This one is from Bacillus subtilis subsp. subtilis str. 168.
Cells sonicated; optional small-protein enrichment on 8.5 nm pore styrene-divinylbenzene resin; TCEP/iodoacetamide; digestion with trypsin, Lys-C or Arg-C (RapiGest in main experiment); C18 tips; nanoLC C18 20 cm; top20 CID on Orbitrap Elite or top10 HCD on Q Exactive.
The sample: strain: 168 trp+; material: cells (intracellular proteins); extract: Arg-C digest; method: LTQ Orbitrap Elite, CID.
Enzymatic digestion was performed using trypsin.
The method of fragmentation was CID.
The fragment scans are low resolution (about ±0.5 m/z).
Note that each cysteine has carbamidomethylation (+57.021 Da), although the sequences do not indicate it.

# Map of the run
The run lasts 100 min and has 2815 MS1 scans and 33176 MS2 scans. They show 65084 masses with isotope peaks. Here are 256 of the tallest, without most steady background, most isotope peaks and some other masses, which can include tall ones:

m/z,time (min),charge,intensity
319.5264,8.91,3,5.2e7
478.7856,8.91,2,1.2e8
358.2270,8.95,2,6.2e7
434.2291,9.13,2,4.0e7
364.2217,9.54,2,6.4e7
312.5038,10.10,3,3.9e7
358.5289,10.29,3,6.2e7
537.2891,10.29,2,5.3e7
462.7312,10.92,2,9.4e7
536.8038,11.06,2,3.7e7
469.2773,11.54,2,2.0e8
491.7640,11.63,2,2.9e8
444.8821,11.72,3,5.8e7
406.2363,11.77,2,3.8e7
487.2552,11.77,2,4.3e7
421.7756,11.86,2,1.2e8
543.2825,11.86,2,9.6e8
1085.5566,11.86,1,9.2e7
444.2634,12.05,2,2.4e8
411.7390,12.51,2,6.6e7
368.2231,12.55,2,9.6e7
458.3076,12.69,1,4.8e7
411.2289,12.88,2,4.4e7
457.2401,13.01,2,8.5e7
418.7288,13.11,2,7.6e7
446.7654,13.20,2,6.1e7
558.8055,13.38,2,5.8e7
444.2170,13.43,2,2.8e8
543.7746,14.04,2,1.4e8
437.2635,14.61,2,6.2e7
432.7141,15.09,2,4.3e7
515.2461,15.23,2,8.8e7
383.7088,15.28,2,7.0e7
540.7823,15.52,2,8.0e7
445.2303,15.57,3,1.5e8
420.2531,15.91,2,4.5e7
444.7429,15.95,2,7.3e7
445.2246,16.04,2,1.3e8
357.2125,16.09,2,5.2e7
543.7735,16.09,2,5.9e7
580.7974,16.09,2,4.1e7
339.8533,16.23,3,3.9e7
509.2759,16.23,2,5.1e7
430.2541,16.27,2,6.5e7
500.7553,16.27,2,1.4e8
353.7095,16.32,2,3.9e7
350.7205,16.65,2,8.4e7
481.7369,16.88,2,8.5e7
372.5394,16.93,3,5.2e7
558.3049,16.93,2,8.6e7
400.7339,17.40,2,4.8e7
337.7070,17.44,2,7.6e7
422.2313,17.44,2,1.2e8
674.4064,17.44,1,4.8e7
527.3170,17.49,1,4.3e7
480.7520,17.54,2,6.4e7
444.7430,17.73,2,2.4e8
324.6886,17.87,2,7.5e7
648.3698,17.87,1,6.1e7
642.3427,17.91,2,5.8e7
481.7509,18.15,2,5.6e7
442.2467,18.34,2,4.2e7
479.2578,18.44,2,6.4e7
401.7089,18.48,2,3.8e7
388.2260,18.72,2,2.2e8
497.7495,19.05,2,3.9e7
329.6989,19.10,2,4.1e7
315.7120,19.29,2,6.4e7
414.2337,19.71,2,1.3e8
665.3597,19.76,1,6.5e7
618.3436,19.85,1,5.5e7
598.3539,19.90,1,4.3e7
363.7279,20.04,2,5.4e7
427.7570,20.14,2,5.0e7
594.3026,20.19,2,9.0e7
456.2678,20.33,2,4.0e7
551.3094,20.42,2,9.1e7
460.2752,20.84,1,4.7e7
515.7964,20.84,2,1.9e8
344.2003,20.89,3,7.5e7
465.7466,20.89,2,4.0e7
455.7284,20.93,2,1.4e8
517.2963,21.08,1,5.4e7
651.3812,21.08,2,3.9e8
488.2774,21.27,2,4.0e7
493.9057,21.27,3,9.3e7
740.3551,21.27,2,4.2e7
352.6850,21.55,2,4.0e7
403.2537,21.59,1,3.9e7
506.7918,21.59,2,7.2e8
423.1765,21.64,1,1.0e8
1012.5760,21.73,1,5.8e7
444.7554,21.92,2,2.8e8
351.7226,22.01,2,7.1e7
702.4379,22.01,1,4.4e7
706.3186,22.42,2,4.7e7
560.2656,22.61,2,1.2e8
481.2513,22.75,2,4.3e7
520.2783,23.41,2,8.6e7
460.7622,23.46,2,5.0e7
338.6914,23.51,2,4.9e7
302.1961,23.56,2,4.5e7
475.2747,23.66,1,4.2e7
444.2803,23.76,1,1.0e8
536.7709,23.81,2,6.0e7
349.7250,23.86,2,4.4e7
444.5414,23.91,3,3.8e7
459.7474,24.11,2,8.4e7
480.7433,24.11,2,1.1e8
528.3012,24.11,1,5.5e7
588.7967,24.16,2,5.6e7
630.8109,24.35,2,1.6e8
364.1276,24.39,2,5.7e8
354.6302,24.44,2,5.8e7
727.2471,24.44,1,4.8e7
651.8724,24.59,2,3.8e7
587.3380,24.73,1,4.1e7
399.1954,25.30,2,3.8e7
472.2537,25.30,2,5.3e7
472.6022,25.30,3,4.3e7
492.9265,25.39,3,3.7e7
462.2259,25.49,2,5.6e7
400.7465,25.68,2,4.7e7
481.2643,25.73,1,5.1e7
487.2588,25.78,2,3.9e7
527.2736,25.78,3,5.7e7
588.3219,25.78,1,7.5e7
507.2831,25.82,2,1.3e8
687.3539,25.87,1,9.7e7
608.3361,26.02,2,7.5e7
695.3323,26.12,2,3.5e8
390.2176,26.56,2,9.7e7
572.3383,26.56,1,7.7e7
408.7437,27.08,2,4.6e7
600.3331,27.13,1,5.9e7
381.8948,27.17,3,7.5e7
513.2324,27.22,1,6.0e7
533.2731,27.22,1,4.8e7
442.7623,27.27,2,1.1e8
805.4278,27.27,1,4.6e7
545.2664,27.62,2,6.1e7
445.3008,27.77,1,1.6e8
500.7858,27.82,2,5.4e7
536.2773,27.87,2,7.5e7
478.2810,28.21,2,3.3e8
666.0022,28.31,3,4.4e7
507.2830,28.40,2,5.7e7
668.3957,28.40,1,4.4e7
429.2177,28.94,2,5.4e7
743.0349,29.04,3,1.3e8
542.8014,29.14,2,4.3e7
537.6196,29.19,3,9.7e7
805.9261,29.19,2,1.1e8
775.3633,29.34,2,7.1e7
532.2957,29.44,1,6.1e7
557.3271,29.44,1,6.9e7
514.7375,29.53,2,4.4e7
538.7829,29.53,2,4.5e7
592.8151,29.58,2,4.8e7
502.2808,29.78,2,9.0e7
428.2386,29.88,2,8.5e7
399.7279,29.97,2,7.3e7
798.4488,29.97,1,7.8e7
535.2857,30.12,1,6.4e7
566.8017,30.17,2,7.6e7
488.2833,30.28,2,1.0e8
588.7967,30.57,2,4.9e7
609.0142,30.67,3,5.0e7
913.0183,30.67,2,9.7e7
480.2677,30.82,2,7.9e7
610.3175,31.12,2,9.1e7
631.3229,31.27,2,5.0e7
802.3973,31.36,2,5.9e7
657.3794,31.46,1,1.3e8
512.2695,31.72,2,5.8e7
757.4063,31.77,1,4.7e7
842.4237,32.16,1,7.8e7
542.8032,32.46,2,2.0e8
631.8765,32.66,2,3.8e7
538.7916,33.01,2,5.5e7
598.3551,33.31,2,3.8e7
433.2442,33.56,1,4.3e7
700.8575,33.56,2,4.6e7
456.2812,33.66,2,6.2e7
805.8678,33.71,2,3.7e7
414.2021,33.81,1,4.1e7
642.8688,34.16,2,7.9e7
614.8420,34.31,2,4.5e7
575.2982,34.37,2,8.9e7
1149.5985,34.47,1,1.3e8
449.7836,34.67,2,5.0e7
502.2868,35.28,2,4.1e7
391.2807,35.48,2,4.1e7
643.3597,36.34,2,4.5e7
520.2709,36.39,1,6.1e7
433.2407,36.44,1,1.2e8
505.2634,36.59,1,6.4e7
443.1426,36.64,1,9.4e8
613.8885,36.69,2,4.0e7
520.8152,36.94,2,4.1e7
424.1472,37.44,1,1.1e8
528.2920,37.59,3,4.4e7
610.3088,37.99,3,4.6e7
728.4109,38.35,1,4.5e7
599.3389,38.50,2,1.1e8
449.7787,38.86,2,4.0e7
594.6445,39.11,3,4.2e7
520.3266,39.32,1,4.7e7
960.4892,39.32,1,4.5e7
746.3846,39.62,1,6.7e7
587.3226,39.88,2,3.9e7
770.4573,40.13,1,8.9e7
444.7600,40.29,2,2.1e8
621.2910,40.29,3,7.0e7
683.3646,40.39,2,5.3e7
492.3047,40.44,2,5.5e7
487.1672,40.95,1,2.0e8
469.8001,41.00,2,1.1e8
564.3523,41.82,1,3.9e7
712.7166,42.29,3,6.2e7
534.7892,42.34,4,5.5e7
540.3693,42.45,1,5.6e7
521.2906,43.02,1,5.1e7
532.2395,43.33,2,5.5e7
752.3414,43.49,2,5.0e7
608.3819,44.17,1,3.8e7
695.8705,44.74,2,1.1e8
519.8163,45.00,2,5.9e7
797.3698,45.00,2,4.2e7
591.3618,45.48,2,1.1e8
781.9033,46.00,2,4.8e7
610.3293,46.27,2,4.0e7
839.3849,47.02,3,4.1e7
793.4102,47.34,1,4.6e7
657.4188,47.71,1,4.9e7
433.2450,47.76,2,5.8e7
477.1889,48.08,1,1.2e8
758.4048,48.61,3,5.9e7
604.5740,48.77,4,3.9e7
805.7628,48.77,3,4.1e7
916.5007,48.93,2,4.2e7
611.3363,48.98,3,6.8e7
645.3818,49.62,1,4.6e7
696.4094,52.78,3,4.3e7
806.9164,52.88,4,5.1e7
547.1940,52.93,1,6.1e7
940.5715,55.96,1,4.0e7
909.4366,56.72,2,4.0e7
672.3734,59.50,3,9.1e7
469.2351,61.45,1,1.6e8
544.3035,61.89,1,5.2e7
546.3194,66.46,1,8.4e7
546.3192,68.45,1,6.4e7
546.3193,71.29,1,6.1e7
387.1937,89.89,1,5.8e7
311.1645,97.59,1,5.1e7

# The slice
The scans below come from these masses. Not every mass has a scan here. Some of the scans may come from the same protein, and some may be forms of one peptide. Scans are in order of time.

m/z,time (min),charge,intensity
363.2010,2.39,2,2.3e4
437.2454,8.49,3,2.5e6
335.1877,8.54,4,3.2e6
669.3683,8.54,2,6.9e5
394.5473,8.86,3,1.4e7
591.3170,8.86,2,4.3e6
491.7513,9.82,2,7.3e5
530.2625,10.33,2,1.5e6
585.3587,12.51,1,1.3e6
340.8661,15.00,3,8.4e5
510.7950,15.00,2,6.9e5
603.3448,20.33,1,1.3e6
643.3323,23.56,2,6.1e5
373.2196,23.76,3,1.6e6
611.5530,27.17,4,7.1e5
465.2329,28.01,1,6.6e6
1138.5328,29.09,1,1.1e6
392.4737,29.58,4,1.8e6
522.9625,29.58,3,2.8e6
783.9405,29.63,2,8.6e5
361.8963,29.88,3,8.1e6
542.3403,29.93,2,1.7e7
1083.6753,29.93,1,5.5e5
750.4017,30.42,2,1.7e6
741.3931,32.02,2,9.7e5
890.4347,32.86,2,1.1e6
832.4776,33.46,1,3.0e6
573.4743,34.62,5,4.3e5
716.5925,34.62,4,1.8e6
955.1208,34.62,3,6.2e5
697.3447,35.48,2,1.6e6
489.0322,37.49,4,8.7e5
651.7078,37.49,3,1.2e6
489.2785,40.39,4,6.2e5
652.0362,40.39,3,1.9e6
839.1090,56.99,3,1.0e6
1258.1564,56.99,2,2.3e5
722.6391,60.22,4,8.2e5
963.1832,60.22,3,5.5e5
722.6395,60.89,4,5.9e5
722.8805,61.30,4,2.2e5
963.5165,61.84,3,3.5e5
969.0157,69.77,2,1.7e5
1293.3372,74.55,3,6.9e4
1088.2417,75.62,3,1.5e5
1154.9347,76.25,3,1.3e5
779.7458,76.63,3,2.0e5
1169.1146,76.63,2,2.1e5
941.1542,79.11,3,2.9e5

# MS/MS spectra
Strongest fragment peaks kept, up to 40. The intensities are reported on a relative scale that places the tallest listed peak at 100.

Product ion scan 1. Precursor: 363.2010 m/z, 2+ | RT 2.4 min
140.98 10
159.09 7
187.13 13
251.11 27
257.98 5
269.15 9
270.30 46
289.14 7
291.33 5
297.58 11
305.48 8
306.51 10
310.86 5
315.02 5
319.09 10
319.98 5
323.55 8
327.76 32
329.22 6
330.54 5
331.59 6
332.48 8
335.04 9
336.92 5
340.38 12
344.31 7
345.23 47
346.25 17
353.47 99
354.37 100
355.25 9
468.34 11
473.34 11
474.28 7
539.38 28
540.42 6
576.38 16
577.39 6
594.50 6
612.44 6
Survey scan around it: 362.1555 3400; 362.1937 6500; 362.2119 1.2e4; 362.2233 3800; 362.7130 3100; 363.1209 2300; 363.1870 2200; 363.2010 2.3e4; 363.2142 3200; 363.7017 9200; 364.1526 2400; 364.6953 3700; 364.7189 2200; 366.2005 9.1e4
ID: ADAAKHL
Confidence: 99%
Fragment ions:
ion	m/z
precursor-H2O(2+)	354.37
y5(2+)	270.30
y6(2+)	327.76
y5	539.38
y2-H2O	251.11
b6-H2O	576.38
b2	187.13
y4	468.34
y2	269.15
a2	159.09
y5 isotope	540.42
b4	329.22
b6	594.50
b3	257.98

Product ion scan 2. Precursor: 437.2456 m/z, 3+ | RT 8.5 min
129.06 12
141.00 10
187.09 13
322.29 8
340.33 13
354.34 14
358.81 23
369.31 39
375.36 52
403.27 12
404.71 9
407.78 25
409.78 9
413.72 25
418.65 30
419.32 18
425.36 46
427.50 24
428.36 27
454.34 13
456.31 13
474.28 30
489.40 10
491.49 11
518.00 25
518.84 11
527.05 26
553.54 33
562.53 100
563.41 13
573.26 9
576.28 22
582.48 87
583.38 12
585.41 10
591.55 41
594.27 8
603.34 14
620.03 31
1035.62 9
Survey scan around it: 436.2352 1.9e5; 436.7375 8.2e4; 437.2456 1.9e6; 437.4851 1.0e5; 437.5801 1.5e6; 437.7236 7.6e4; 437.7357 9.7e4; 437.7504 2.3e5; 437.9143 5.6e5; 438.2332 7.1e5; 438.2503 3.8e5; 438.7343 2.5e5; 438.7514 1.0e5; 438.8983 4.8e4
Against scan 1, this peptide measures about 584.33 Da heavier. Recurring here: scan 1's b2 and b6. Shifted by that mass, divided by the ion's charge: scan 1's y5(2+) to 562.53 (y11(2+) here), y6(2+) to 620.03 (y12(2+) here).
ID: ADAAKHLEAGAKK
Confidence: 99%
Fragment ions:
ion	m/z
y11(2+)	562.53
b12(2+)	582.48
y11(3+)	375.36
y11-H2O(2+)	553.54
y12(2+)	620.03
y5	474.28
y10(2+)	527.05
y12(3+)	413.72
y10-H2O(2+) or b11(2+)	518.00
y8(2+)	427.50
y7(2+)	358.81
b6-H2O	576.28
y6	603.34
b7(2+)	354.34
y5-H2O	456.31
b9(2+)	454.34
b2	187.09
y1-H2O	129.06
y4	403.27
y9(2+)	491.49
b12-H2O(2+)	573.26
b11	1035.62
b8-H2O(2+)	409.78
b6	594.27

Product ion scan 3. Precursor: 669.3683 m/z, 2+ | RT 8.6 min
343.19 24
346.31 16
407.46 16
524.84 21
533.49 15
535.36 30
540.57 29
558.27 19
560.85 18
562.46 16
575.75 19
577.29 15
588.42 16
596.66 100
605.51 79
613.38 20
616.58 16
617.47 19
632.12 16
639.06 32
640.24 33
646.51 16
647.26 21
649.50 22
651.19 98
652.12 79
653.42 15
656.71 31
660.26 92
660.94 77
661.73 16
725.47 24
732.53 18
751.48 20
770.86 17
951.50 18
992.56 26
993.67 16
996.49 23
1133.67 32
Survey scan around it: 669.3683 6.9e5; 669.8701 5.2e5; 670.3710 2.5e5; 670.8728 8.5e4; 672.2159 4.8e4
ID: RADAAKHLEAGAK
Confidence: 98%
Fragment ions:
ion	m/z
b12(2+)	596.66
precursor-H2O(2+)	660.26
b9	992.56
y7	725.47
b3	343.19
b6	613.38
b11(2+)	560.85
b7-H2O	732.53
b9 isotope	993.67
y6	588.42
y4	346.31

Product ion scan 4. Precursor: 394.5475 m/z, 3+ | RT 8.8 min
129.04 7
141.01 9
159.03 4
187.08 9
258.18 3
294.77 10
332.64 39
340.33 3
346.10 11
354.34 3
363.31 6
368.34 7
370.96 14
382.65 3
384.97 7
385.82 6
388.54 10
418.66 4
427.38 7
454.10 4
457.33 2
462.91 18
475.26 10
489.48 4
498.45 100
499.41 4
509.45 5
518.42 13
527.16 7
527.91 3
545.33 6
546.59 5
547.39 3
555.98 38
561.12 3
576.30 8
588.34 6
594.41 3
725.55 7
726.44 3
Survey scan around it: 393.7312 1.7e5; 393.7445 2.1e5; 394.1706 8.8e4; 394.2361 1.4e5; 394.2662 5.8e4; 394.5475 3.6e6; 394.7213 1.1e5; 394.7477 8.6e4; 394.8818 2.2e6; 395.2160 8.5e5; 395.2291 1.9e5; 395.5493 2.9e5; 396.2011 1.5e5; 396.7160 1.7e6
Compared with scan 2, this peptide measures about 128.09 Da lighter. Shared peaks include scan 2's b2 and b6. Moved by the same mass, divided by the ion's charge: scan 2's b12(2+) to 518.42 (b11(2+) here), y6 to 475.26 (y5 here), y7(2+) to 294.77 (y6(2+) here), y8(2+) to 363.31 (y7(2+) here), y9(2+) to 427.38 (y8(2+) here).
ID: ADAAKHLEAGAK
Confidence: 99%
Fragment ions:
ion	m/z
y10(2+)	498.45
y10(3+)	332.64
y11(2+)	555.98
y9(2+)	462.91
y11(3+)	370.96
b11(2+)	518.42
y4 or b11(3+)	346.10
y5	475.26
y6(2+)	294.77
precursor-H2O(3+)	388.54
b2	187.08
b6-H2O	576.30
y7	725.55
y8(2+)	427.38
y7(2+)	363.31
y6	588.34
a2	159.03
b6	594.41
y7 isotope	726.44

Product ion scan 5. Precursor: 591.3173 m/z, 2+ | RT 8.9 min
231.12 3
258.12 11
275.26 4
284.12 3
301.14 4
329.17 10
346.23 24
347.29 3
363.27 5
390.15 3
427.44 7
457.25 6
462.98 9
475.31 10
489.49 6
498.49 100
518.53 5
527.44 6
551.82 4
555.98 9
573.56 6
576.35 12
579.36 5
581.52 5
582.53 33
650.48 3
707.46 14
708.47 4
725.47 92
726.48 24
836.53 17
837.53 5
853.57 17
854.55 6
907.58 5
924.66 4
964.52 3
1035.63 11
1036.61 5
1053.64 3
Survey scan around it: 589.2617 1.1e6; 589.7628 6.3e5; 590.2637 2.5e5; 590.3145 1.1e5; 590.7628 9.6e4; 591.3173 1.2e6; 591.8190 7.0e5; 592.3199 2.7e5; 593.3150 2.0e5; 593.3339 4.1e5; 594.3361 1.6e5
Same neutral mass as scan 4, in a different charge state and at about the same time. The peaks in common include that scan's y5, y7, y7(2+), y8(2+), y9(2+), y10(2+) and y11(2+).
ID: ADAAKHLEAGAK
Confidence: 99%
Fragment ions:
ion	m/z
y10(2+)	498.49
y7	725.47
precursor-H2O(2+)	582.53
y7 isotope	726.48
y4	346.23
b8	836.53
y8	853.57
b7	707.46
b6-H2O	576.35
b3	258.12
b11	1035.63
y5	475.31
b4	329.17
y9(2+)	462.98
y11(2+)	555.98
y8(2+)	427.44
y8 isotope	854.55
y7(2+)	363.27
b11 isotope	1036.61
b8 isotope	837.53
y3	275.26
a4	301.14
y9	924.66
b10	964.52

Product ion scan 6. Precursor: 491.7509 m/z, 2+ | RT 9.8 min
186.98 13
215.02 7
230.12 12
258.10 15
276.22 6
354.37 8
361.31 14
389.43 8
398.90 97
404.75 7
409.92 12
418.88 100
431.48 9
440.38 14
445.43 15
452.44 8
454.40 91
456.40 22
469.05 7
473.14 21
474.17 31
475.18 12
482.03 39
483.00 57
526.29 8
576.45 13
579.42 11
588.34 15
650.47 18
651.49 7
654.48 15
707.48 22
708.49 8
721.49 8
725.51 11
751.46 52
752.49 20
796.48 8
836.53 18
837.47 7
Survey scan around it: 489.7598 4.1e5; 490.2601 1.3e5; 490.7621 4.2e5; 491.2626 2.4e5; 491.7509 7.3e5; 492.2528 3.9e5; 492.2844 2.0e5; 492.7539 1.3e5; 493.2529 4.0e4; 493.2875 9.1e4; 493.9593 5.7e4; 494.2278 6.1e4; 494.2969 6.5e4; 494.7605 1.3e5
Compared with scan 5, the neutral mass is about 199.13 Da lighter. Recurring here: that scan's b3, b7 and b8. Shifted by that mass, divided by the ion's charge: that scan's y5 to 276.22 (y3 here), y7 to 526.29 (y5 here), y8 to 654.48 (y6 here), y9 to 725.51 (y7 here), y10(2+) to 398.90 (y8(2+) here).
ID: ADAAKHLEAG
Confidence: 99%
Fragment ions:
ion	m/z
b8(2+)	418.88
y8(2+)	398.90
b9(2+)	454.40
precursor-H2O(2+)	483.00
y9(2+)	456.40
b7	707.48
b8	836.53
y6	654.48
b3	258.10
b5-NH3	440.38
b6-H2O	576.45
a3	230.12
y7	725.51
y8	796.48
y5	526.29
y4	389.43
b8 isotope	837.47
y3	276.22

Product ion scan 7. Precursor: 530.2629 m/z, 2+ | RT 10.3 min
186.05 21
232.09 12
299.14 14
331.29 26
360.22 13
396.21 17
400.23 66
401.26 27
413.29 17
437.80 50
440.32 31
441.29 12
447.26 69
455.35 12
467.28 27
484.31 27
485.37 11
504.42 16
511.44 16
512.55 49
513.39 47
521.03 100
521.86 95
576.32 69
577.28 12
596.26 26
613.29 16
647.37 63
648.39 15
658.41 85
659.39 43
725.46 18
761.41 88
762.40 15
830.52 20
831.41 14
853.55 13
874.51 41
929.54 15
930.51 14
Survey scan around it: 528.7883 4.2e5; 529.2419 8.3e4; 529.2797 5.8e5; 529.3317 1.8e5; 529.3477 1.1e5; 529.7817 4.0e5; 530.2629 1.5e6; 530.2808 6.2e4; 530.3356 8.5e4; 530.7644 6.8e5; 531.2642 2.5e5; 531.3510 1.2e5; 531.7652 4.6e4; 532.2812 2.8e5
ID: ANLNAESQGR
Confidence: 99%
Fragment ions:
ion	m/z
precursor-H2O(2+)	521.03
y7	761.41
y5	576.32
y4	447.26
y6	647.37
y8(2+)	437.80
y8	874.51
b5-NH3	467.28
b5	484.31
b6-NH3	596.26
b2	186.05
b4-NH3	396.21
b4	413.29
b6	613.29
y6 isotope	648.39
y7 isotope	762.40
b3	299.14
y3	360.22
y5 isotope	577.28
y2	232.09
b5 isotope	485.37

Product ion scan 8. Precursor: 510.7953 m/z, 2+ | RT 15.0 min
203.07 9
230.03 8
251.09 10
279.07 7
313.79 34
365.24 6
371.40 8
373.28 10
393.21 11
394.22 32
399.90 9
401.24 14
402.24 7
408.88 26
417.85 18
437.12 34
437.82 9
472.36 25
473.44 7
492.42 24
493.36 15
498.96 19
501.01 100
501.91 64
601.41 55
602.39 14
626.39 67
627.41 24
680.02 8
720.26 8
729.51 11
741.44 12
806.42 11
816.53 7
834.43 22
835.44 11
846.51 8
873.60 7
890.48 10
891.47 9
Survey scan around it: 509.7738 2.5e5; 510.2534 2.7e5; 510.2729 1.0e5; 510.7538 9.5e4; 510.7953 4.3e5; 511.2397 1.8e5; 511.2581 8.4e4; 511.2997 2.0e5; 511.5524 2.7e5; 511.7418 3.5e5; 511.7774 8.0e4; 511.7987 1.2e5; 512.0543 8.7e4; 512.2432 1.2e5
ID: FGSKEVVVR
Confidence: 99%
Fragment ions:
ion	m/z
y5	601.41
y8(2+)	437.12
y7(2+)	408.88
y4	472.36
y5 isotope	602.39
y6	729.51
y3	373.28
b8	846.51
y7	816.53
y4 isotope	473.44
y8	873.60

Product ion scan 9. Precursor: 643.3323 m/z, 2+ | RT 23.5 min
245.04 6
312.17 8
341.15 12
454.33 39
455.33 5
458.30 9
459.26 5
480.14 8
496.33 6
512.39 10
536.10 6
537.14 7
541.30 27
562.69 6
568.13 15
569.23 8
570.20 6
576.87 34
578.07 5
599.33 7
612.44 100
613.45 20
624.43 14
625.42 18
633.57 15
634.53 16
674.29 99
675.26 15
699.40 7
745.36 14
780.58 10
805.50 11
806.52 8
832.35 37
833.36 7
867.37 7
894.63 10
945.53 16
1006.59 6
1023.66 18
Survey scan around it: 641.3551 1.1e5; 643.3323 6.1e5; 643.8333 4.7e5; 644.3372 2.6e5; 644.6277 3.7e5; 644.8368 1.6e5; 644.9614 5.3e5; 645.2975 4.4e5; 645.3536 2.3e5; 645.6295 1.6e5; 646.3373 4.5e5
ID: KVIISAPANEED
Confidence: 99%
Fragment ions:
ion	m/z
b6	612.44
y6	674.29
b4	454.33
y8	832.35
b11(2+)	576.87
b5	541.30
b6 isotope	613.45
b10	1023.66
y9	945.53
precursor-H2O(2+)	634.53
y6 isotope	675.26
y7	745.36
b3	341.15
b9	894.63
b8	780.58
b10(2+)	512.39
y8 isotope	833.36
b10-NH3	1006.59
y2-H2O	245.04
b4 isotope	455.33

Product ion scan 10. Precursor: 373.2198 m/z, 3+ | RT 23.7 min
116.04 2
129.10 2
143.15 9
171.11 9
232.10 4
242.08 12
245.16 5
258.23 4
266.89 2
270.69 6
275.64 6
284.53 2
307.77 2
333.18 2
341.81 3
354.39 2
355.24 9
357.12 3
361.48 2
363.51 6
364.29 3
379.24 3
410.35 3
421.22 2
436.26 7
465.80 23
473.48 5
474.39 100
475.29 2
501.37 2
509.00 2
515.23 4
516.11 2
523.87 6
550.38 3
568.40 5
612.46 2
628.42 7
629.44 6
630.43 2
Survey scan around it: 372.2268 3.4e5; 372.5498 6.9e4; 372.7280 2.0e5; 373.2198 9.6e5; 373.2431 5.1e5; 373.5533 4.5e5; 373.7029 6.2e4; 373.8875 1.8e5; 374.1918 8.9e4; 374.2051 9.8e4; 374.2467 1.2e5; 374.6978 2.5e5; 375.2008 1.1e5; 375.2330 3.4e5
ID: AVKVGINGFGR
Confidence: 99%
Fragment ions:
ion	m/z
y9(2+)	474.39
a2	143.15
b2	171.11
y4	436.26
y10(2+)	523.87
b6	568.40
y2	232.10
b7(2+)	341.81
y8(2+)	410.35
y3	379.24

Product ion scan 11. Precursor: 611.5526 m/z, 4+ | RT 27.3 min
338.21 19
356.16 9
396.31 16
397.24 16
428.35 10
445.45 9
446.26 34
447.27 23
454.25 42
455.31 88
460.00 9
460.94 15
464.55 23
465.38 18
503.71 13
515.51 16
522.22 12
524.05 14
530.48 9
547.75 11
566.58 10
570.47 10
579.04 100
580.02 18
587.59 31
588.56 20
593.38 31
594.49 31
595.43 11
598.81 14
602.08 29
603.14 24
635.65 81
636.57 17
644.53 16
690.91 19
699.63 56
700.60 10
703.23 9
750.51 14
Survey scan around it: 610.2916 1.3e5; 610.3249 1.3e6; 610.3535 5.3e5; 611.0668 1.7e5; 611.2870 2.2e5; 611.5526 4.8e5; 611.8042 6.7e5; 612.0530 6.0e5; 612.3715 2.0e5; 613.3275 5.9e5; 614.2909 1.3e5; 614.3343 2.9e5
ID: TVHSYTNDQQILDLPHKDYR
Confidence: 90%
Fragment ions:
ion	m/z
y9(2+) or b10-H2O(2+)	579.04
y10(2+)	635.65
y11(2+)	699.63
b10(2+)	587.59
y2 or b3	338.21
b11(2+)	644.53
b8(2+)	460.00

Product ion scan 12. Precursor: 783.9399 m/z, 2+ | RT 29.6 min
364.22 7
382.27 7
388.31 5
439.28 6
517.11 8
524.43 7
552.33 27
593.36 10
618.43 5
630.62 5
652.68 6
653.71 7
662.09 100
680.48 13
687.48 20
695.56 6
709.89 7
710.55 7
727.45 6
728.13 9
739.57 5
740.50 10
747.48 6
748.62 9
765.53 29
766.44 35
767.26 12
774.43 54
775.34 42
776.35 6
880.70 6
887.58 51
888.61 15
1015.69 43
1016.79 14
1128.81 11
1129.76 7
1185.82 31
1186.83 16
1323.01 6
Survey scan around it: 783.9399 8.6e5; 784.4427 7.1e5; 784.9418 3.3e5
ID: LMHGLKLSGIEVNR
Confidence: 99%
Fragment ions:
ion	m/z
y12(2+)	662.09
y7	774.43
y8	887.58
y9	1015.69
y11	1185.82
a7	765.53
b5	552.33
y6	687.48
y11 isotope	1186.83
y8 isotope	888.61
y9 isotope	1016.79
b6	680.48
y10	1128.81
y11(2+)	593.36
b3-H2O	364.22
y10 isotope	1129.76
b3	382.27
a5	524.43
b8	880.70
y13(2+)	727.45
b4	439.28
y3	388.31
y5	630.62

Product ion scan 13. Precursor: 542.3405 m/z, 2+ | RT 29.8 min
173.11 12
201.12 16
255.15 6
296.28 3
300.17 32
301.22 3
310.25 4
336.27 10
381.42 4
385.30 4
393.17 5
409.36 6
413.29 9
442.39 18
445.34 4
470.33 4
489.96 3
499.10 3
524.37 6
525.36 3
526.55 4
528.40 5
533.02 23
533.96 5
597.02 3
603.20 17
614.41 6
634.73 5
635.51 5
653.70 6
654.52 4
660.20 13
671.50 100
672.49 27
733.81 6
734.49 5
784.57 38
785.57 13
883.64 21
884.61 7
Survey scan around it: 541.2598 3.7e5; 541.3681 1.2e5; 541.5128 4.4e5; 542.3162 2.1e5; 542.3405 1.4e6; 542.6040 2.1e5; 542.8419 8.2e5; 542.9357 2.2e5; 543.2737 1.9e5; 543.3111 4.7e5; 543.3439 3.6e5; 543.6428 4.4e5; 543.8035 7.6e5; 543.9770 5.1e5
ID: SLVLPELKGK
Confidence: 99%
Fragment ions:
ion	m/z
y6	671.50
y7	784.57
b3	300.17
y6 isotope	672.49
y8	883.64
y8(2+)	442.39
b2	201.12
y7 isotope	785.57
a2	173.11
y6(2+)	336.27
b4	413.29
y8 isotope	884.61
b7-H2O	734.49
y4	445.34
a4	385.30

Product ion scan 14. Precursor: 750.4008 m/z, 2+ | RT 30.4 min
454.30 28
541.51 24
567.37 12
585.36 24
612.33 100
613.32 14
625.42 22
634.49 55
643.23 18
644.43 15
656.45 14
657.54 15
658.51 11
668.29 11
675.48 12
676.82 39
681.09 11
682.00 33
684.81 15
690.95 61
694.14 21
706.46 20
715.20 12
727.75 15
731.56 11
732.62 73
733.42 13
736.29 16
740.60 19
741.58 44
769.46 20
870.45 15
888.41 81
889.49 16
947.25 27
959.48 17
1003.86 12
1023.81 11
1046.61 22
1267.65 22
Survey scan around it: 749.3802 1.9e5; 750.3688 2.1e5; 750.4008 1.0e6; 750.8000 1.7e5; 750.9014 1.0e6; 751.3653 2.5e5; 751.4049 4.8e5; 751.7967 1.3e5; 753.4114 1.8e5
Relative to scan 9, this peptide measures about 214.14 Da heavier. The peaks in common include scan 9's b4, b5 and b6. Moved by the same mass: that scan's y6 to 888.41 (y8 here), y7 to 959.48 (y9 here), y8 to 1046.61 (y10 here).
ID: KVIISAPANEEDIT
Confidence: 90%
Fragment ions:
ion	m/z
b6	612.33
y8	888.41
b13(2+)	690.95
b12(2+)	634.49
precursor-H2O(2+)	741.58
b4	454.30
b5	541.51
y10	1046.61
b12	1267.65
y9	959.48
y8 isotope	889.49
b6 isotope	613.32

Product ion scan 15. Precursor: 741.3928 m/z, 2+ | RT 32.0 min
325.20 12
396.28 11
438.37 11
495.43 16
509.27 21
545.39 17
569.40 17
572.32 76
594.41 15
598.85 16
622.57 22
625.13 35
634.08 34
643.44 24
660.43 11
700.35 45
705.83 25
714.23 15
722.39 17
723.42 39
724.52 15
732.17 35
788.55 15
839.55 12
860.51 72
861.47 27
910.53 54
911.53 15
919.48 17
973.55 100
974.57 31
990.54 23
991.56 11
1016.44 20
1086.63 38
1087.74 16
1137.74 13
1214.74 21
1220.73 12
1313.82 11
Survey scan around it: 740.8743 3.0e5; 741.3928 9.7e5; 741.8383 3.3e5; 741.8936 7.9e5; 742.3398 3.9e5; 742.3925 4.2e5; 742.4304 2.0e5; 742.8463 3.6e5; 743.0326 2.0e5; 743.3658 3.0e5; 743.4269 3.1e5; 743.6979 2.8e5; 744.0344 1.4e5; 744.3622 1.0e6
ID: APVQIICGAPNVDK
Confidence: 99%
Fragment ions:
ion	m/z
y9	973.55
y5	572.32
y8	860.51
b9	910.53
y7	700.35
y10	1086.63
precursor-H2O(2+)	732.17
y9 isotope	974.57
y8 isotope	861.47
y6	643.44
b10-NH3	990.54
b6	622.57
b5	509.27
y11	1214.74
y10 isotope	1087.74
y11-H2O(2+)	598.85
b9 isotope	911.53
a6	594.41
b8	839.55
b12	1220.73
y12	1313.82
b10-NH3 isotope	991.56
b4	396.28

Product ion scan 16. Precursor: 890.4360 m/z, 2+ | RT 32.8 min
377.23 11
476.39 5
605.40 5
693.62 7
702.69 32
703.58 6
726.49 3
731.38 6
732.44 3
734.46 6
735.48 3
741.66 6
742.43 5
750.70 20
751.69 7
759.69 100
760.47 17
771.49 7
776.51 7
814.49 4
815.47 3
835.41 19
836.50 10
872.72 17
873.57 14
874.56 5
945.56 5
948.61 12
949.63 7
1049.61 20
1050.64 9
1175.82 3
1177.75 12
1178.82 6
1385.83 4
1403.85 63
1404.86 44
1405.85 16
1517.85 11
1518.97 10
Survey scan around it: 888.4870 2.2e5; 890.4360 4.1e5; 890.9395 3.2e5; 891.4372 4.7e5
ID: YVNPEQTLTEEEVTK
Confidence: 99%
Fragment ions:
ion	m/z
y13(2+)	759.69
y12	1403.85
y12 isotope	1404.86
y12(2+)	702.69
y13-H2O(2+)	750.70
y9	1049.61
y7	835.41
y8	948.61
y10	1177.75
b3	377.23
y13	1517.85
y7 isotope	836.50
y13 isotope	1518.97
y9 isotope	1050.64
y12-H2O(2+)	693.62
y8 isotope	949.63
y6	734.46
y10 isotope	1178.82
b6	731.38
y5	605.40
b8	945.56
y4	476.39
b7-H2O	814.49
y12-H2O	1385.83
b10	1175.82
y6 isotope	735.48
b6 isotope	732.44

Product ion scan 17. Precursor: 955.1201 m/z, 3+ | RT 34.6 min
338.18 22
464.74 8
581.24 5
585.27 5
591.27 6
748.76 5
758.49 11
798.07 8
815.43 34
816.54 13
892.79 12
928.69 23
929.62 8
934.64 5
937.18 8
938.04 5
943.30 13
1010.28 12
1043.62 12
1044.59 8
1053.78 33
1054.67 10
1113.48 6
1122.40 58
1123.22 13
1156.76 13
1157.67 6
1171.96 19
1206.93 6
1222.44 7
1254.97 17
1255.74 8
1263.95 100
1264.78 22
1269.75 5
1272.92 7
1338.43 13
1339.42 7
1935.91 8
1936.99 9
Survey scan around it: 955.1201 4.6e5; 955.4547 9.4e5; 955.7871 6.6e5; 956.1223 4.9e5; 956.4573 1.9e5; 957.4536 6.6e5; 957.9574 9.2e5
ID: GMMTTVHSYTNDQQILDLPHKDYR
Confidence: 99%
Fragment ions:
ion	m/z
b22(2+)	1263.95
y18(2+)	1122.40
y6	815.43
y17(2+)	1053.78
y7 or y15(2+)	928.69
y2	338.18
y19(2+)	1171.96
y9	1156.76
y6 isotope	816.54
y22(2+) or b12	1338.43
y16(2+)	1010.28
y22(3+)	892.79
y8	1043.62
b7	758.49
b17 isotope	1936.99
b14(2+)	798.07
y8 isotope	1044.59
y7(2+)	464.74
b17	1935.91
y21(2+)	1272.92
y20(2+)	1222.44
y9 isotope	1157.67
y10	1269.75
y18(3+)	748.76
y4	581.24

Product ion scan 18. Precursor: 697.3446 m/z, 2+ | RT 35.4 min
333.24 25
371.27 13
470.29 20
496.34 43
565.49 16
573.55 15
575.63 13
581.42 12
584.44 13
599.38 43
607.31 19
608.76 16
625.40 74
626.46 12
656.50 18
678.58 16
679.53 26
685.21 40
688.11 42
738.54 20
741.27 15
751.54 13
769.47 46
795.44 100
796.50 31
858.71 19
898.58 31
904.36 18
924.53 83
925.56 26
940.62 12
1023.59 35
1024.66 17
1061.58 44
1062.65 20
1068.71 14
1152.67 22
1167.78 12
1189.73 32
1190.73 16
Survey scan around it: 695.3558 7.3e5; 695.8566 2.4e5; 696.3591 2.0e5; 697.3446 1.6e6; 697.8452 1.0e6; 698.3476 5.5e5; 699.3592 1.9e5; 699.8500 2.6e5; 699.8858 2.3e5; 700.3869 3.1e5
ID: AGIEVEGIEYKGE
Confidence: 99%
Fragment ions:
ion	m/z
y7	795.44
y8	924.53
y5	625.40
b8	769.47
b10	1061.58
b6	599.38
y4	496.34
precursor-H2O(2+)	688.11
y9	1023.59
b11	1189.73
b9	898.58
y7 isotope	796.50
y8 isotope	925.56
y3	333.24
y10	1152.67
b5	470.29
y6	738.54
b10 isotope	1062.65
y5-H2O	607.31
b7	656.50
y9 isotope	1024.66
b11 isotope	1190.73
b8-H2O	751.54
b4	371.27
b6-H2O	581.42
y5 isotope	626.46

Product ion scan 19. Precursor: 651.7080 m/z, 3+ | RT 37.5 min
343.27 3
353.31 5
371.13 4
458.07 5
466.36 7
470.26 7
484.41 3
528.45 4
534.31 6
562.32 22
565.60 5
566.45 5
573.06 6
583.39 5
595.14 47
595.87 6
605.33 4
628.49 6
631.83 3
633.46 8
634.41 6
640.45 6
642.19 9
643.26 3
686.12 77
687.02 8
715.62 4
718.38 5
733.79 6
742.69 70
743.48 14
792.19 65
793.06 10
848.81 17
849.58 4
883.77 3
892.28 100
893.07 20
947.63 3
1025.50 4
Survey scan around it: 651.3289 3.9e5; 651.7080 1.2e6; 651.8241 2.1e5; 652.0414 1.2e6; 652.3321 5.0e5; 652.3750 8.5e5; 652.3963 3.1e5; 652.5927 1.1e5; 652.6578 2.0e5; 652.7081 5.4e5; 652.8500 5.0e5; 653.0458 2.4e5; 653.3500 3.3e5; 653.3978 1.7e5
ID: AVSLVLPELKGKLNGGAMR
Confidence: 90%
Fragment ions:
ion	m/z
y17(2+)	892.28
y13(2+)	686.12
y14(2+)	742.69
y15(2+)	792.19
y17(3+)	595.14
y16(2+)	848.81
b5	470.26
y11(2+)	573.06
b4-H2O	353.31
y7	718.38
b6	583.39
y6	605.33
b4	371.13

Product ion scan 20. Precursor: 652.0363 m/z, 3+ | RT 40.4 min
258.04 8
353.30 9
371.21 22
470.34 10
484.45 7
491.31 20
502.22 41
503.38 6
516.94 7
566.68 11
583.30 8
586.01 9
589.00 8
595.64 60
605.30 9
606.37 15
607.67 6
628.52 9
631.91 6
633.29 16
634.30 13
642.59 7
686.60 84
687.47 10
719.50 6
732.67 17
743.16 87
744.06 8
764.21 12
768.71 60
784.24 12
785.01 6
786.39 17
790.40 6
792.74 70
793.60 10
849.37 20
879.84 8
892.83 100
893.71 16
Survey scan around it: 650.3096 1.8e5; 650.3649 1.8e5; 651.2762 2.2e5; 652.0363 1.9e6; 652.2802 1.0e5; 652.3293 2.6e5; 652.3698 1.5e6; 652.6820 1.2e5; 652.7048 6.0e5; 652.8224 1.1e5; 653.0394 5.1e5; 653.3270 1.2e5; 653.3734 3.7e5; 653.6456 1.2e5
Compared with scan 19, the neutral mass is about 0.98 Da heavier. Shared peaks include that scan's b4, b5, b6, y13(2+), y14(2+) and y17(3+).
ID: AVSLVLPELKGKLN[Deamidated]GGAMR
Confidence: 98%
Fragment ions:
ion	m/z
y17(2+)	892.83
y14(2+)	743.16
y13(2+)	686.60
y15(2+)	792.74
y17(3+)	595.64
b4	371.21
y16(2+)	849.37
y5	491.31
b14(2+)	732.67
y6	606.37
y16(3+)	566.68
b5	470.34
b4-H2O	353.30
y18(3+)	628.52
b3	258.04
b6	583.30
y7	719.50

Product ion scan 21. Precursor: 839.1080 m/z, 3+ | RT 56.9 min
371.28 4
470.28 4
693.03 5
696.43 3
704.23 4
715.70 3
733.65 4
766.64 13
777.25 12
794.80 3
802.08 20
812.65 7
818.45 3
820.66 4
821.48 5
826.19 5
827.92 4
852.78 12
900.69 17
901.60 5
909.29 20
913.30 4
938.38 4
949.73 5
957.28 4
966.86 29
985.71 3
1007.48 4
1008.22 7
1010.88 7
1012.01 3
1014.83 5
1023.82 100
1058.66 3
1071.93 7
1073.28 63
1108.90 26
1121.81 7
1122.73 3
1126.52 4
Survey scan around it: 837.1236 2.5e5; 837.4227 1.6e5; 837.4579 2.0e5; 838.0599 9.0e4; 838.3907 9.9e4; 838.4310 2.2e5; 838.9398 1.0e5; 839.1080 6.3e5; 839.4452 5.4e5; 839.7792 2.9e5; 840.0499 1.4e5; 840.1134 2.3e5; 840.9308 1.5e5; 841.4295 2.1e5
ID: ADLAVNDLTAFNQLADAAKAQLNK
Confidence: 90%
Fragment ions:
ion	m/z
y19(2+)	1023.82
y20(2+)	1073.28
y18(2+)	966.86
y21(2+)	1108.90
y17(2+)	909.29
y15(2+)	802.08
y14(2+)	766.64
y22(3+)	777.25
y16(2+)	852.78
y13(2+)	693.03
b5	470.28
b20(2+)	1007.48
b4	371.28

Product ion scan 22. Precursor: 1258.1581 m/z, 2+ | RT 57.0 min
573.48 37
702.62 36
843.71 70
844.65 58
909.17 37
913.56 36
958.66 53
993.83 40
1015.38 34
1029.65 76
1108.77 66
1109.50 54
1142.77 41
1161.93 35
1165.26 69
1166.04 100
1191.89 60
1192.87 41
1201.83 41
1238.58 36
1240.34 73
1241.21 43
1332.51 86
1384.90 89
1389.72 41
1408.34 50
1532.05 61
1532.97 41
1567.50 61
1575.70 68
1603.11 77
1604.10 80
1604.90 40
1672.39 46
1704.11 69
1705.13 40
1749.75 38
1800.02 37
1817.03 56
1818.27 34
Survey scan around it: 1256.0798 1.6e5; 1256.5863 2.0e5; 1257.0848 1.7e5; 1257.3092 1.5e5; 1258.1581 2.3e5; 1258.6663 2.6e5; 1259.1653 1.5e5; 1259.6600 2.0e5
ID: ADLAVNDLTAFNQLADAAKAQLNK
Confidence: 99%
Fragment ions:
ion	m/z
y13	1384.90
y15 isotope	1604.10
y15	1603.11
y10	1029.65
y8	843.71
y22(2+)	1165.26
y16	1704.11
y21(2+)	1108.77
y14	1532.05
y17	1817.03
y9	958.66
y14 isotope	1532.97
y11	1142.77
y16 isotope	1705.13
y17(2+)	909.17
y5	573.48
b9	913.56

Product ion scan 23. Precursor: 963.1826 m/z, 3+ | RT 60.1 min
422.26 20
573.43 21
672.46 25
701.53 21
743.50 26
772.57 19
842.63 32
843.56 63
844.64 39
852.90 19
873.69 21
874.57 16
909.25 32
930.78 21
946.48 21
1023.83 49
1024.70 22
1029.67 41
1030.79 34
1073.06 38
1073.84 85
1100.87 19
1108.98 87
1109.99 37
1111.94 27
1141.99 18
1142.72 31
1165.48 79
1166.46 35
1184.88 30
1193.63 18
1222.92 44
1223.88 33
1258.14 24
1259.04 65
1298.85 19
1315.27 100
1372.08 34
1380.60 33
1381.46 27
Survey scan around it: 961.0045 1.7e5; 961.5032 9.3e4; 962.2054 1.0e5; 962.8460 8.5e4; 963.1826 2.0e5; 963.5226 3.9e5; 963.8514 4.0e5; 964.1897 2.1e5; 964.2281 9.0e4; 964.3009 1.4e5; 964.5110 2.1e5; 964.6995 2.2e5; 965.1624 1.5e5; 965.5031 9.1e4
Against scan 21, this peptide measures about 372.22 Da heavier. The peaks in common include that scan's y16(2+), y17(2+), y19(2+), y20(2+) and y21(2+). Shifted by that mass, divided by the ion's charge: scan 21's b4 to 743.50 (b7 here), b5 to 842.63 (b8 here), b20(2+) to 1193.63 (b23(2+) here).
ID: KMLADLAVNDLTAFNQLADAAKAQLNK
Confidence: 99%
Fragment ions:
ion	m/z
y21(2+)	1108.98
y22(2+)	1165.48
y8	843.56
y19(2+)	1023.83
y23(2+)	1222.92
y10	1029.67
y8 isotope	844.64
y20(2+)	1073.06
y26(2+)	1380.60
y17(2+)	909.25
b8	842.63
y11	1142.72
b23-H2O(2+) or b11	1184.88
b7	743.50
b6	672.46
y24(2+) or b24(2+)	1258.14
y6	701.53
y5	573.43
b16(2+)	873.69
y16(2+)	852.90
y7	772.57
b23(2+)	1193.63

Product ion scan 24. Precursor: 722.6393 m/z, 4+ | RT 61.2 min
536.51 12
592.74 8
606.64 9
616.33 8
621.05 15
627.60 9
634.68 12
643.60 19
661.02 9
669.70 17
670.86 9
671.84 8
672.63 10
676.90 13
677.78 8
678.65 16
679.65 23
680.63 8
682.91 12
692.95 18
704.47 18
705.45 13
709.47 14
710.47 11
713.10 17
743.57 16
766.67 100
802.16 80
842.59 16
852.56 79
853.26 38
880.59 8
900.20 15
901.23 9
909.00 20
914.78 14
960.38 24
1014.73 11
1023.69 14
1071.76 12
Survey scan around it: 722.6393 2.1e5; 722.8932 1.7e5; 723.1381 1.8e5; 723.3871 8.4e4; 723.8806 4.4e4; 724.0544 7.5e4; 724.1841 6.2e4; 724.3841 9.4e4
The same neutral mass as scan 23, in a different charge state. Recurring here: scan 23's b6, b7, b8 and y16(2+).
ID: KMLADLAVNDLTAFNQLADAAKAQLNK
Confidence: 90%
Fragment ions:
ion	m/z
y14(2+)	766.67
y15(2+)	802.16
y16(2+)	852.56
b12(2+)	643.60
y13(2+)	692.95
b7	743.57
b8	842.59
b10	1071.76
b10(2+)	536.51
b6	672.63

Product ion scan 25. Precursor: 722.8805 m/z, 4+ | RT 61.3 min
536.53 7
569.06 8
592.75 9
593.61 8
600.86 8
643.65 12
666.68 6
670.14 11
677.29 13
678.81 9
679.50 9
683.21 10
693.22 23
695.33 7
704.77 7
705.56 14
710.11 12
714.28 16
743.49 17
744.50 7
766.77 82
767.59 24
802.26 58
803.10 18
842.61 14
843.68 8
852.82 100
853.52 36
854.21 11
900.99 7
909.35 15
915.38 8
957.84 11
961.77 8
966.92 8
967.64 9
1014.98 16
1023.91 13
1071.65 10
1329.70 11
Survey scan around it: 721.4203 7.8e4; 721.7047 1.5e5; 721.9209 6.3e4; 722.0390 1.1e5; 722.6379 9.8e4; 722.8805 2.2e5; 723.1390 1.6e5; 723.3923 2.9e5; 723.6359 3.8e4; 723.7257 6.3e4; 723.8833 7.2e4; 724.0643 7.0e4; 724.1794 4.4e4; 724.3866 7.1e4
ID: KMLADLAVNDLTAFNQ[Deamidated]LADAAKAQLNK
Confidence: 30%
Close rivals: KMLADLAVNDLTAFN[Deamidated]QLADAAKAQLNK (30%); KMLADLAVNDLTAFNQLADAAKAQLN[Deamidated]K (10%); KMLADLAVNDLTAFNQLADAAKAQ[Deamidated]LNK (10%); another sequence or form (20%)
The fragments leave the site open.
Fragment ions under the best match:
ion	m/z
y16(2+)	852.82
y14(2+)	766.77
y15(2+)	802.26
b7	743.49
b8	842.61
b19(2+) or y19(2+)	1023.91
b12(2+)	643.65
b13-H2O(2+)	670.14
b10	1071.65
y19(3+)	683.21
b11(2+)	592.75
b13(2+)	678.81
y16(3+)	569.06
y18(2+)	966.92
b10(2+)	536.53
b7 isotope	744.50

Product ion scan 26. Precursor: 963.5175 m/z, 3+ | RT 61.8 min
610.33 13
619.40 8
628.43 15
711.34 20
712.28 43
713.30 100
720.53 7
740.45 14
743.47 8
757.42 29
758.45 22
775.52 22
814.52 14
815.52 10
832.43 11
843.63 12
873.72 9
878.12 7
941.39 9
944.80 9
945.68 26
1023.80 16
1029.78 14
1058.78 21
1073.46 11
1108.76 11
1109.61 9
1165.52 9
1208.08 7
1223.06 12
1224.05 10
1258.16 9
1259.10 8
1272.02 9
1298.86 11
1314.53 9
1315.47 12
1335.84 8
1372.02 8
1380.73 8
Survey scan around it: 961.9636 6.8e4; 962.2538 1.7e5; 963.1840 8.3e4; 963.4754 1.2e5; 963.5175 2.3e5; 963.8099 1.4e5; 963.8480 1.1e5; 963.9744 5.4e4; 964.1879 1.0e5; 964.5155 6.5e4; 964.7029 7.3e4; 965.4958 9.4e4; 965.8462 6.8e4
ID: KMLADLAVNDLTAFNQLADAAKAQLNK selected as M+1
Confidence: 30%
Close rivals: KMLADLAVNDLTAFNQ[Deamidated]LADAAKAQLNK (25%); KMLADLAVNDLTAFN[Deamidated]QLADAAKAQLNK (15%); KMLADLAVN[Deamidated]DLTAFNQLADAAKAQLNK (15%); another sequence or form (15%)
Fragment ions under the best match:
ion	m/z
b20(2+)	1058.78
y19(2+)	1023.80
a8	814.52
y10	1029.78
y8 or y16-H2O(2+)	843.63
y23(2+)	1223.06
y20(2+)	1073.46
y21(2+)	1108.76
b16(2+)	873.72
b25(2+) or y25(2+)	1314.53
y22(2+)	1165.52
y26-NH3(2+)	1372.02
b7	743.47

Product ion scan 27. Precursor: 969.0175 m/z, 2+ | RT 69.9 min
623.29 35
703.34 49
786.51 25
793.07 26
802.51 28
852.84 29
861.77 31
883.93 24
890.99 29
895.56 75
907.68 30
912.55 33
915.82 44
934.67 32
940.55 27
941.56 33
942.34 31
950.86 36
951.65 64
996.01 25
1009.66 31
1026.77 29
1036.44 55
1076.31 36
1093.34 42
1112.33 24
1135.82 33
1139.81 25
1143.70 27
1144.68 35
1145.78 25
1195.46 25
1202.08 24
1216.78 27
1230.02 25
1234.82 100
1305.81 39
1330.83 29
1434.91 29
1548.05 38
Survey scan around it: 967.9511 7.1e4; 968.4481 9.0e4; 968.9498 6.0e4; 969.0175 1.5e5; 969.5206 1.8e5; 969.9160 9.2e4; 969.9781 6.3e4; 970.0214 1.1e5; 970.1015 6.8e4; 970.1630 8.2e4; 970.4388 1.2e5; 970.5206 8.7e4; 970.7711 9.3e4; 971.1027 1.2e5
ID: VPTPNVSLVDLVAELNQE
Confidence: 85%
Close rivals: another sequence or form (15%)
Fragment ions:
ion	m/z
b12	1234.82
y6	703.34
y8	915.82
b13	1305.81
b15	1548.05
b11	1135.82
b9	907.68
b14	1434.91
y7	802.51
b12-H2O	1216.78

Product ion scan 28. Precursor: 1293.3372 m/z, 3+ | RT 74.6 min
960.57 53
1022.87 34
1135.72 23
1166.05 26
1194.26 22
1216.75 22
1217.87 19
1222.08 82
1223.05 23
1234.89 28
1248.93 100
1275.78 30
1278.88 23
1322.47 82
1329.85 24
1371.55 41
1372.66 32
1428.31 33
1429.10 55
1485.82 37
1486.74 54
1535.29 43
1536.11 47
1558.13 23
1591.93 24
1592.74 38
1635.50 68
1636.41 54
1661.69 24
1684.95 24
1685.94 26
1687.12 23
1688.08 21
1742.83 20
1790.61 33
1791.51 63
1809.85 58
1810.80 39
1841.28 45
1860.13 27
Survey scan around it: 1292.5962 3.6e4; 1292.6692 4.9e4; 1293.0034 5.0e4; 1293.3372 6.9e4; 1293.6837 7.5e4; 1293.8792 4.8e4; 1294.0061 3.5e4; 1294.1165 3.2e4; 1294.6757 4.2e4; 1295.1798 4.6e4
ID: VPTPNVSLVDLVAELNQEVTAEEVN[Deamidated]AALKEAAEGDLK selected as M+1
Confidence: 70%
Close rivals: VPTPNVSLVDLVAELNQ[Deamidated]EVTAEEVNAALKEAAEGDLK selected as M+1 (20%)
Fragment ions under the best match:
ion	m/z
y25(2+)	1322.47
y31(2+)	1635.50
b35(2+)	1809.85
y9	960.57
y35(2+)	1841.28
y29(2+)	1535.29
y28(2+)	1485.82
b10	1022.87
y34(2+)	1790.61
y27(2+)	1428.31
b12	1234.89
y18	1860.13
y22(2+)	1166.05
y30(2+)	1591.93
y32(2+)	1684.95
b11	1135.72
y34(3+)	1194.26

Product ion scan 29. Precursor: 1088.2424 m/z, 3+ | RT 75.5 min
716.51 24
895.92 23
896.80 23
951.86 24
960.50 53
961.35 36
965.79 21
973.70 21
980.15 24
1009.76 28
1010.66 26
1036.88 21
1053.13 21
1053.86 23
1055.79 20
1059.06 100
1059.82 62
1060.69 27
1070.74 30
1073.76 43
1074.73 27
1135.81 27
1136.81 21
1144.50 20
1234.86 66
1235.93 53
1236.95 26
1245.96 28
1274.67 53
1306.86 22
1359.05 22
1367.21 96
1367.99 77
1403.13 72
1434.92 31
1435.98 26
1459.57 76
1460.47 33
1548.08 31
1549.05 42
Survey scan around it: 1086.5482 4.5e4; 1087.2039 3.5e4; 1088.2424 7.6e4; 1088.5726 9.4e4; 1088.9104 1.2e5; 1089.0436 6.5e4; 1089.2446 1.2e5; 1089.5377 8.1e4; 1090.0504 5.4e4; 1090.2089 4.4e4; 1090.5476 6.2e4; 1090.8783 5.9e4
Compared with scan 27, the neutral mass is about 1325.68 Da heavier. Recurring here: that scan's b11, b12 and b15.
ID: VPTPNVSLVDLVAELNQEVTAEEVNAALKEA
Confidence: 90%
Fragment ions:
ion	m/z
b12	1234.86
b12 isotope	1235.93
b18(2+)	960.50
y10	1073.76
b15	1548.08
b14 or y27(2+)	1434.92
b19(2+)	1009.76
y12	1245.96
b11	1135.81
y10 isotope	1074.73
y7	716.51
b17(2+)	895.92
b11 isotope	1136.81
y20-H2O(2+) or y10-H2O	1055.79

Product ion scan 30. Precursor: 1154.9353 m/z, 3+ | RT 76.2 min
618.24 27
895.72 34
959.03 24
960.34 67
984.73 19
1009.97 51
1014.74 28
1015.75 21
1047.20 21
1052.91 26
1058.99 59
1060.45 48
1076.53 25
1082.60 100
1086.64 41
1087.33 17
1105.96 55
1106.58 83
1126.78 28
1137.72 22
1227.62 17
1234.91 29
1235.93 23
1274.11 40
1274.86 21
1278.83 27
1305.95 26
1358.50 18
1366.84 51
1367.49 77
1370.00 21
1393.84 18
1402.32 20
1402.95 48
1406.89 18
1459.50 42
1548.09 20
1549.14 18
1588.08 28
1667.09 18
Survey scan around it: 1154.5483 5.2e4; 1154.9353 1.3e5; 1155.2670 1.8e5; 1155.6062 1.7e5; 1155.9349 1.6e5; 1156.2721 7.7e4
Compared with scan 29, this peptide measures about 200.08 Da heavier. Shared peaks include that scan's b12, b15, b17(2+), b18(2+) and b19(2+).
ID: VPTPNVSLVDLVAELNQEVTAEEVNAALKEAAE
Confidence: 60%
Close rivals: another sequence or form (40%)
Fragment ions:
ion	m/z
b18(2+)	960.34
b26(2+)	1366.84
b19(2+)	1009.97
b20(2+)	1060.45
b21-H2O(2+)	1086.64
b24(2+) or y12	1274.11
b17(2+)	895.72
b12	1234.91
y11-H2O	1126.78
b12(2+)	618.24
y24(2+)	1278.83
b13	1305.95
b12 isotope	1235.93
b27(2+)	1402.32
b15	1548.09
a14	1406.89
b15 isotope	1549.14

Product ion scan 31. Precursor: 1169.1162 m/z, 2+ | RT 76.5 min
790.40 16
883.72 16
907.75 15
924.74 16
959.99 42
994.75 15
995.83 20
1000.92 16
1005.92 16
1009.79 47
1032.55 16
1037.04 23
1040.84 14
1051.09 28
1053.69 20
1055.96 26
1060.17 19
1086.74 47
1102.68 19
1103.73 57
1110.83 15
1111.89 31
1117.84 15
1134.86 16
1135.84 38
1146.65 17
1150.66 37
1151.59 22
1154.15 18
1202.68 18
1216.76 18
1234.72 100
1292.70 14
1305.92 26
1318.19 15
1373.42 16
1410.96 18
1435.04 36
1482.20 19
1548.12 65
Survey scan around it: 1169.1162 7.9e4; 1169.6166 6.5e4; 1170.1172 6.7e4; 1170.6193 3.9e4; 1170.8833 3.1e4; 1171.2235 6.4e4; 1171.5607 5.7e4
Compared with scan 27, the neutral mass is about 400.20 Da heavier. Recurring here: scan 27's b9, b11, b12, b13, b14 and b15. Shifted by that mass: that scan's y6 to 1103.73 (y10 here), y7 to 1202.68 (y11 here).
ID: VPTPNVSLVDLVAELNQEVTAE
Confidence: 90%
Fragment ions:
ion	m/z
b12	1234.72
b15	1548.12
y10	1103.73
b11	1135.84
b14	1435.04
b13	1305.92
b12-H2O	1216.76
y11	1202.68
y7	790.40
y9	1032.55
a10	994.75
b11-H2O	1117.84
b9	907.75

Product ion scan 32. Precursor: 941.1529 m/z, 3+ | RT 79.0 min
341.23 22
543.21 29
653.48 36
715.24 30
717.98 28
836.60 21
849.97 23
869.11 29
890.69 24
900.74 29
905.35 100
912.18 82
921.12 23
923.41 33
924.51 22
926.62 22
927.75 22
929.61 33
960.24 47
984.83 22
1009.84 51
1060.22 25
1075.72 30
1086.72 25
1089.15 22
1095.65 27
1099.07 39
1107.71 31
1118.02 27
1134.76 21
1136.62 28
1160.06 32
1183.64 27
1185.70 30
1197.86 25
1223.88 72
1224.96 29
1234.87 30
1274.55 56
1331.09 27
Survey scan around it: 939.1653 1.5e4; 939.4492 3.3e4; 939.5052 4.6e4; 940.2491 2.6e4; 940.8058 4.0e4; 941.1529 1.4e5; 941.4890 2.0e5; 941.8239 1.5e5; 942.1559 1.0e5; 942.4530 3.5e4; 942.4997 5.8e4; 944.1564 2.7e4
Relative to scan 29, the neutral mass is about 441.27 Da lighter. Recurring here: that scan's b12, b18(2+) and b19(2+).
ID: VPTPNVSLVDLVAELNQEVTAEEVNAA
Confidence: 60%
Close rivals: another sequence or form (40%)
Fragment ions:
ion	m/z
y12	1274.55
b19(2+)	1009.84
b18(2+)	960.24
b13(2+)	653.48
b22(2+)	1160.06
b12	1234.87
b14(2+)	717.98
b21(2+)	1095.65
b25(2+)	1331.09
b21-H2O(2+)	1086.72
b20(2+)	1060.22

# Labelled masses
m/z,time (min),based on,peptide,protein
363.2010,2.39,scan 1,ADAAKHL,gapA
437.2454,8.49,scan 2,ADAAKHLEAGAKK,gapA
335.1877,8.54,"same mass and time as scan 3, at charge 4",RADAAKHLEAGAK,gapA
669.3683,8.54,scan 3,RADAAKHLEAGAK,gapA
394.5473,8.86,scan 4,ADAAKHLEAGAK,gapA
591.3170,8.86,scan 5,ADAAKHLEAGAK,gapA
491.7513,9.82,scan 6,ADAAKHLEAG,gapA
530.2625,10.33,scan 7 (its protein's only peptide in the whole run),ANLNAESQGR,ydbD (or a close relative) (rests on one peptide)
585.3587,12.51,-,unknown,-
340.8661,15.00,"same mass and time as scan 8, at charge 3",FGSKEVVVR,pheT
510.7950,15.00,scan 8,FGSKEVVVR,pheT
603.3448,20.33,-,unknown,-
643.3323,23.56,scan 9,KVIISAPANEED,gapA
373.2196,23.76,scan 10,AVKVGINGFGR,gapA
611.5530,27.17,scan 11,TVHSYTNDQQILDLPHKDYR,gapA
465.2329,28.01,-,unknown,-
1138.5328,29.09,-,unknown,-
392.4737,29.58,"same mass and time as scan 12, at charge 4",LMHGLKLSGIEVNR,rplT
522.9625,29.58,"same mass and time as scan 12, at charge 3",LMHGLKLSGIEVNR,rplT
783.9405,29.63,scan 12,LMHGLKLSGIEVNR,rplT
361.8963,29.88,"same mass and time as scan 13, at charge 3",SLVLPELKGK,gapA
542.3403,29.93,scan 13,SLVLPELKGK,gapA
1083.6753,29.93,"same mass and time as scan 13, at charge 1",SLVLPELKGK,gapA
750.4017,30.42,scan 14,KVIISAPANEEDIT,gapA
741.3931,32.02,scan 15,APVQIICGAPNVDK,pheT
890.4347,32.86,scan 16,YVNPEQTLTEEEVTK,pheT
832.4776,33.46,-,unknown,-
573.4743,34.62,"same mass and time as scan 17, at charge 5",GMMTTVHSYTNDQQILDLPHKDYR,gapA
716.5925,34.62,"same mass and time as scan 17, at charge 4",GMMTTVHSYTNDQQILDLPHKDYR,gapA
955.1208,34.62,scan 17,GMMTTVHSYTNDQQILDLPHKDYR,gapA
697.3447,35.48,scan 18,AGIEVEGIEYKGE,pheT
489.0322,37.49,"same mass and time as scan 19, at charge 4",AVSLVLPELKGKLNGGAMR,gapA
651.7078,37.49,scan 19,AVSLVLPELKGKLNGGAMR,gapA
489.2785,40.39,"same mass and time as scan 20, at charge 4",AVSLVLPELKGKLN[Deamidated]GGAMR,gapA
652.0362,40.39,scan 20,AVSLVLPELKGKLN[Deamidated]GGAMR,gapA
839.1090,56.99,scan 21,ADLAVNDLTAFNQLADAAKAQLNK,rplT
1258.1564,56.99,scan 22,ADLAVNDLTAFNQLADAAKAQLNK,rplT
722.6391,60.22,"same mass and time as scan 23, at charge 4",KMLADLAVNDLTAFNQLADAAKAQLNK,rplT
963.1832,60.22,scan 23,KMLADLAVNDLTAFNQLADAAKAQLNK,rplT
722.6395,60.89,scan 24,KMLADLAVNDLTAFNQLADAAKAQLNK,rplT
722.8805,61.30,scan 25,KMLADLAVNDLTAFNQ[Deamidated]LADAAKAQLNK (site uncertain),rplT
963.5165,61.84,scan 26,KMLADLAVNDLTAFNQLADAAKAQLNK selected as M+1 (modification uncertain),rplT
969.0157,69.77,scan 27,VPTPNVSLVDLVAELNQE,gapA
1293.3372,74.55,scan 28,VPTPNVSLVDLVAELNQEVTAEEVN[Deamidated]AALKEAAEGDLK selected as M+1 (uncertain),gapA
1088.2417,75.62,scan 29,VPTPNVSLVDLVAELNQEVTAEEVNAALKEA,gapA
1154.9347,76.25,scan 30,VPTPNVSLVDLVAELNQEVTAEEVNAALKEAAE (uncertain),"gapA, if the peptide is right"
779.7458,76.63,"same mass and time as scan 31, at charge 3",VPTPNVSLVDLVAELNQEVTAE,gapA
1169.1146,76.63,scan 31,VPTPNVSLVDLVAELNQEVTAE,gapA
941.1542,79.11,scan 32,VPTPNVSLVDLVAELNQEVTAEEVNAA (uncertain),"gapA, if the peptide is right"

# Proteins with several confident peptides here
- Scans 1, 2, 3, 4, 5, 6, 9, 10, 11, 13, 14, 17, 19, 20, 27, 28, 29 and 31: 16 peptides of Glyceraldehyde-3-phosphate dehydrogenase 1 (gapA, P09124). These scans cover residues 2-12, 103-129, 173-196 and 215-270 of its 335 residues. Scans 30 and 32 may belong here too.
- Scans 8, 15, 16 and 18: 4 peptides of Phenylalanine--tRNA ligase beta subunit (pheT, P17922). These scans cover residues 29-41, 74-87, 280-288 and 771-785 of its 804 residues.
- Scans 12, 21, 22, 23, 24, 25 and 26: 3 peptides of Large ribosomal subunit protein bL20 (rplT, P55873). These scans cover residues 79-119 of its 119 residues.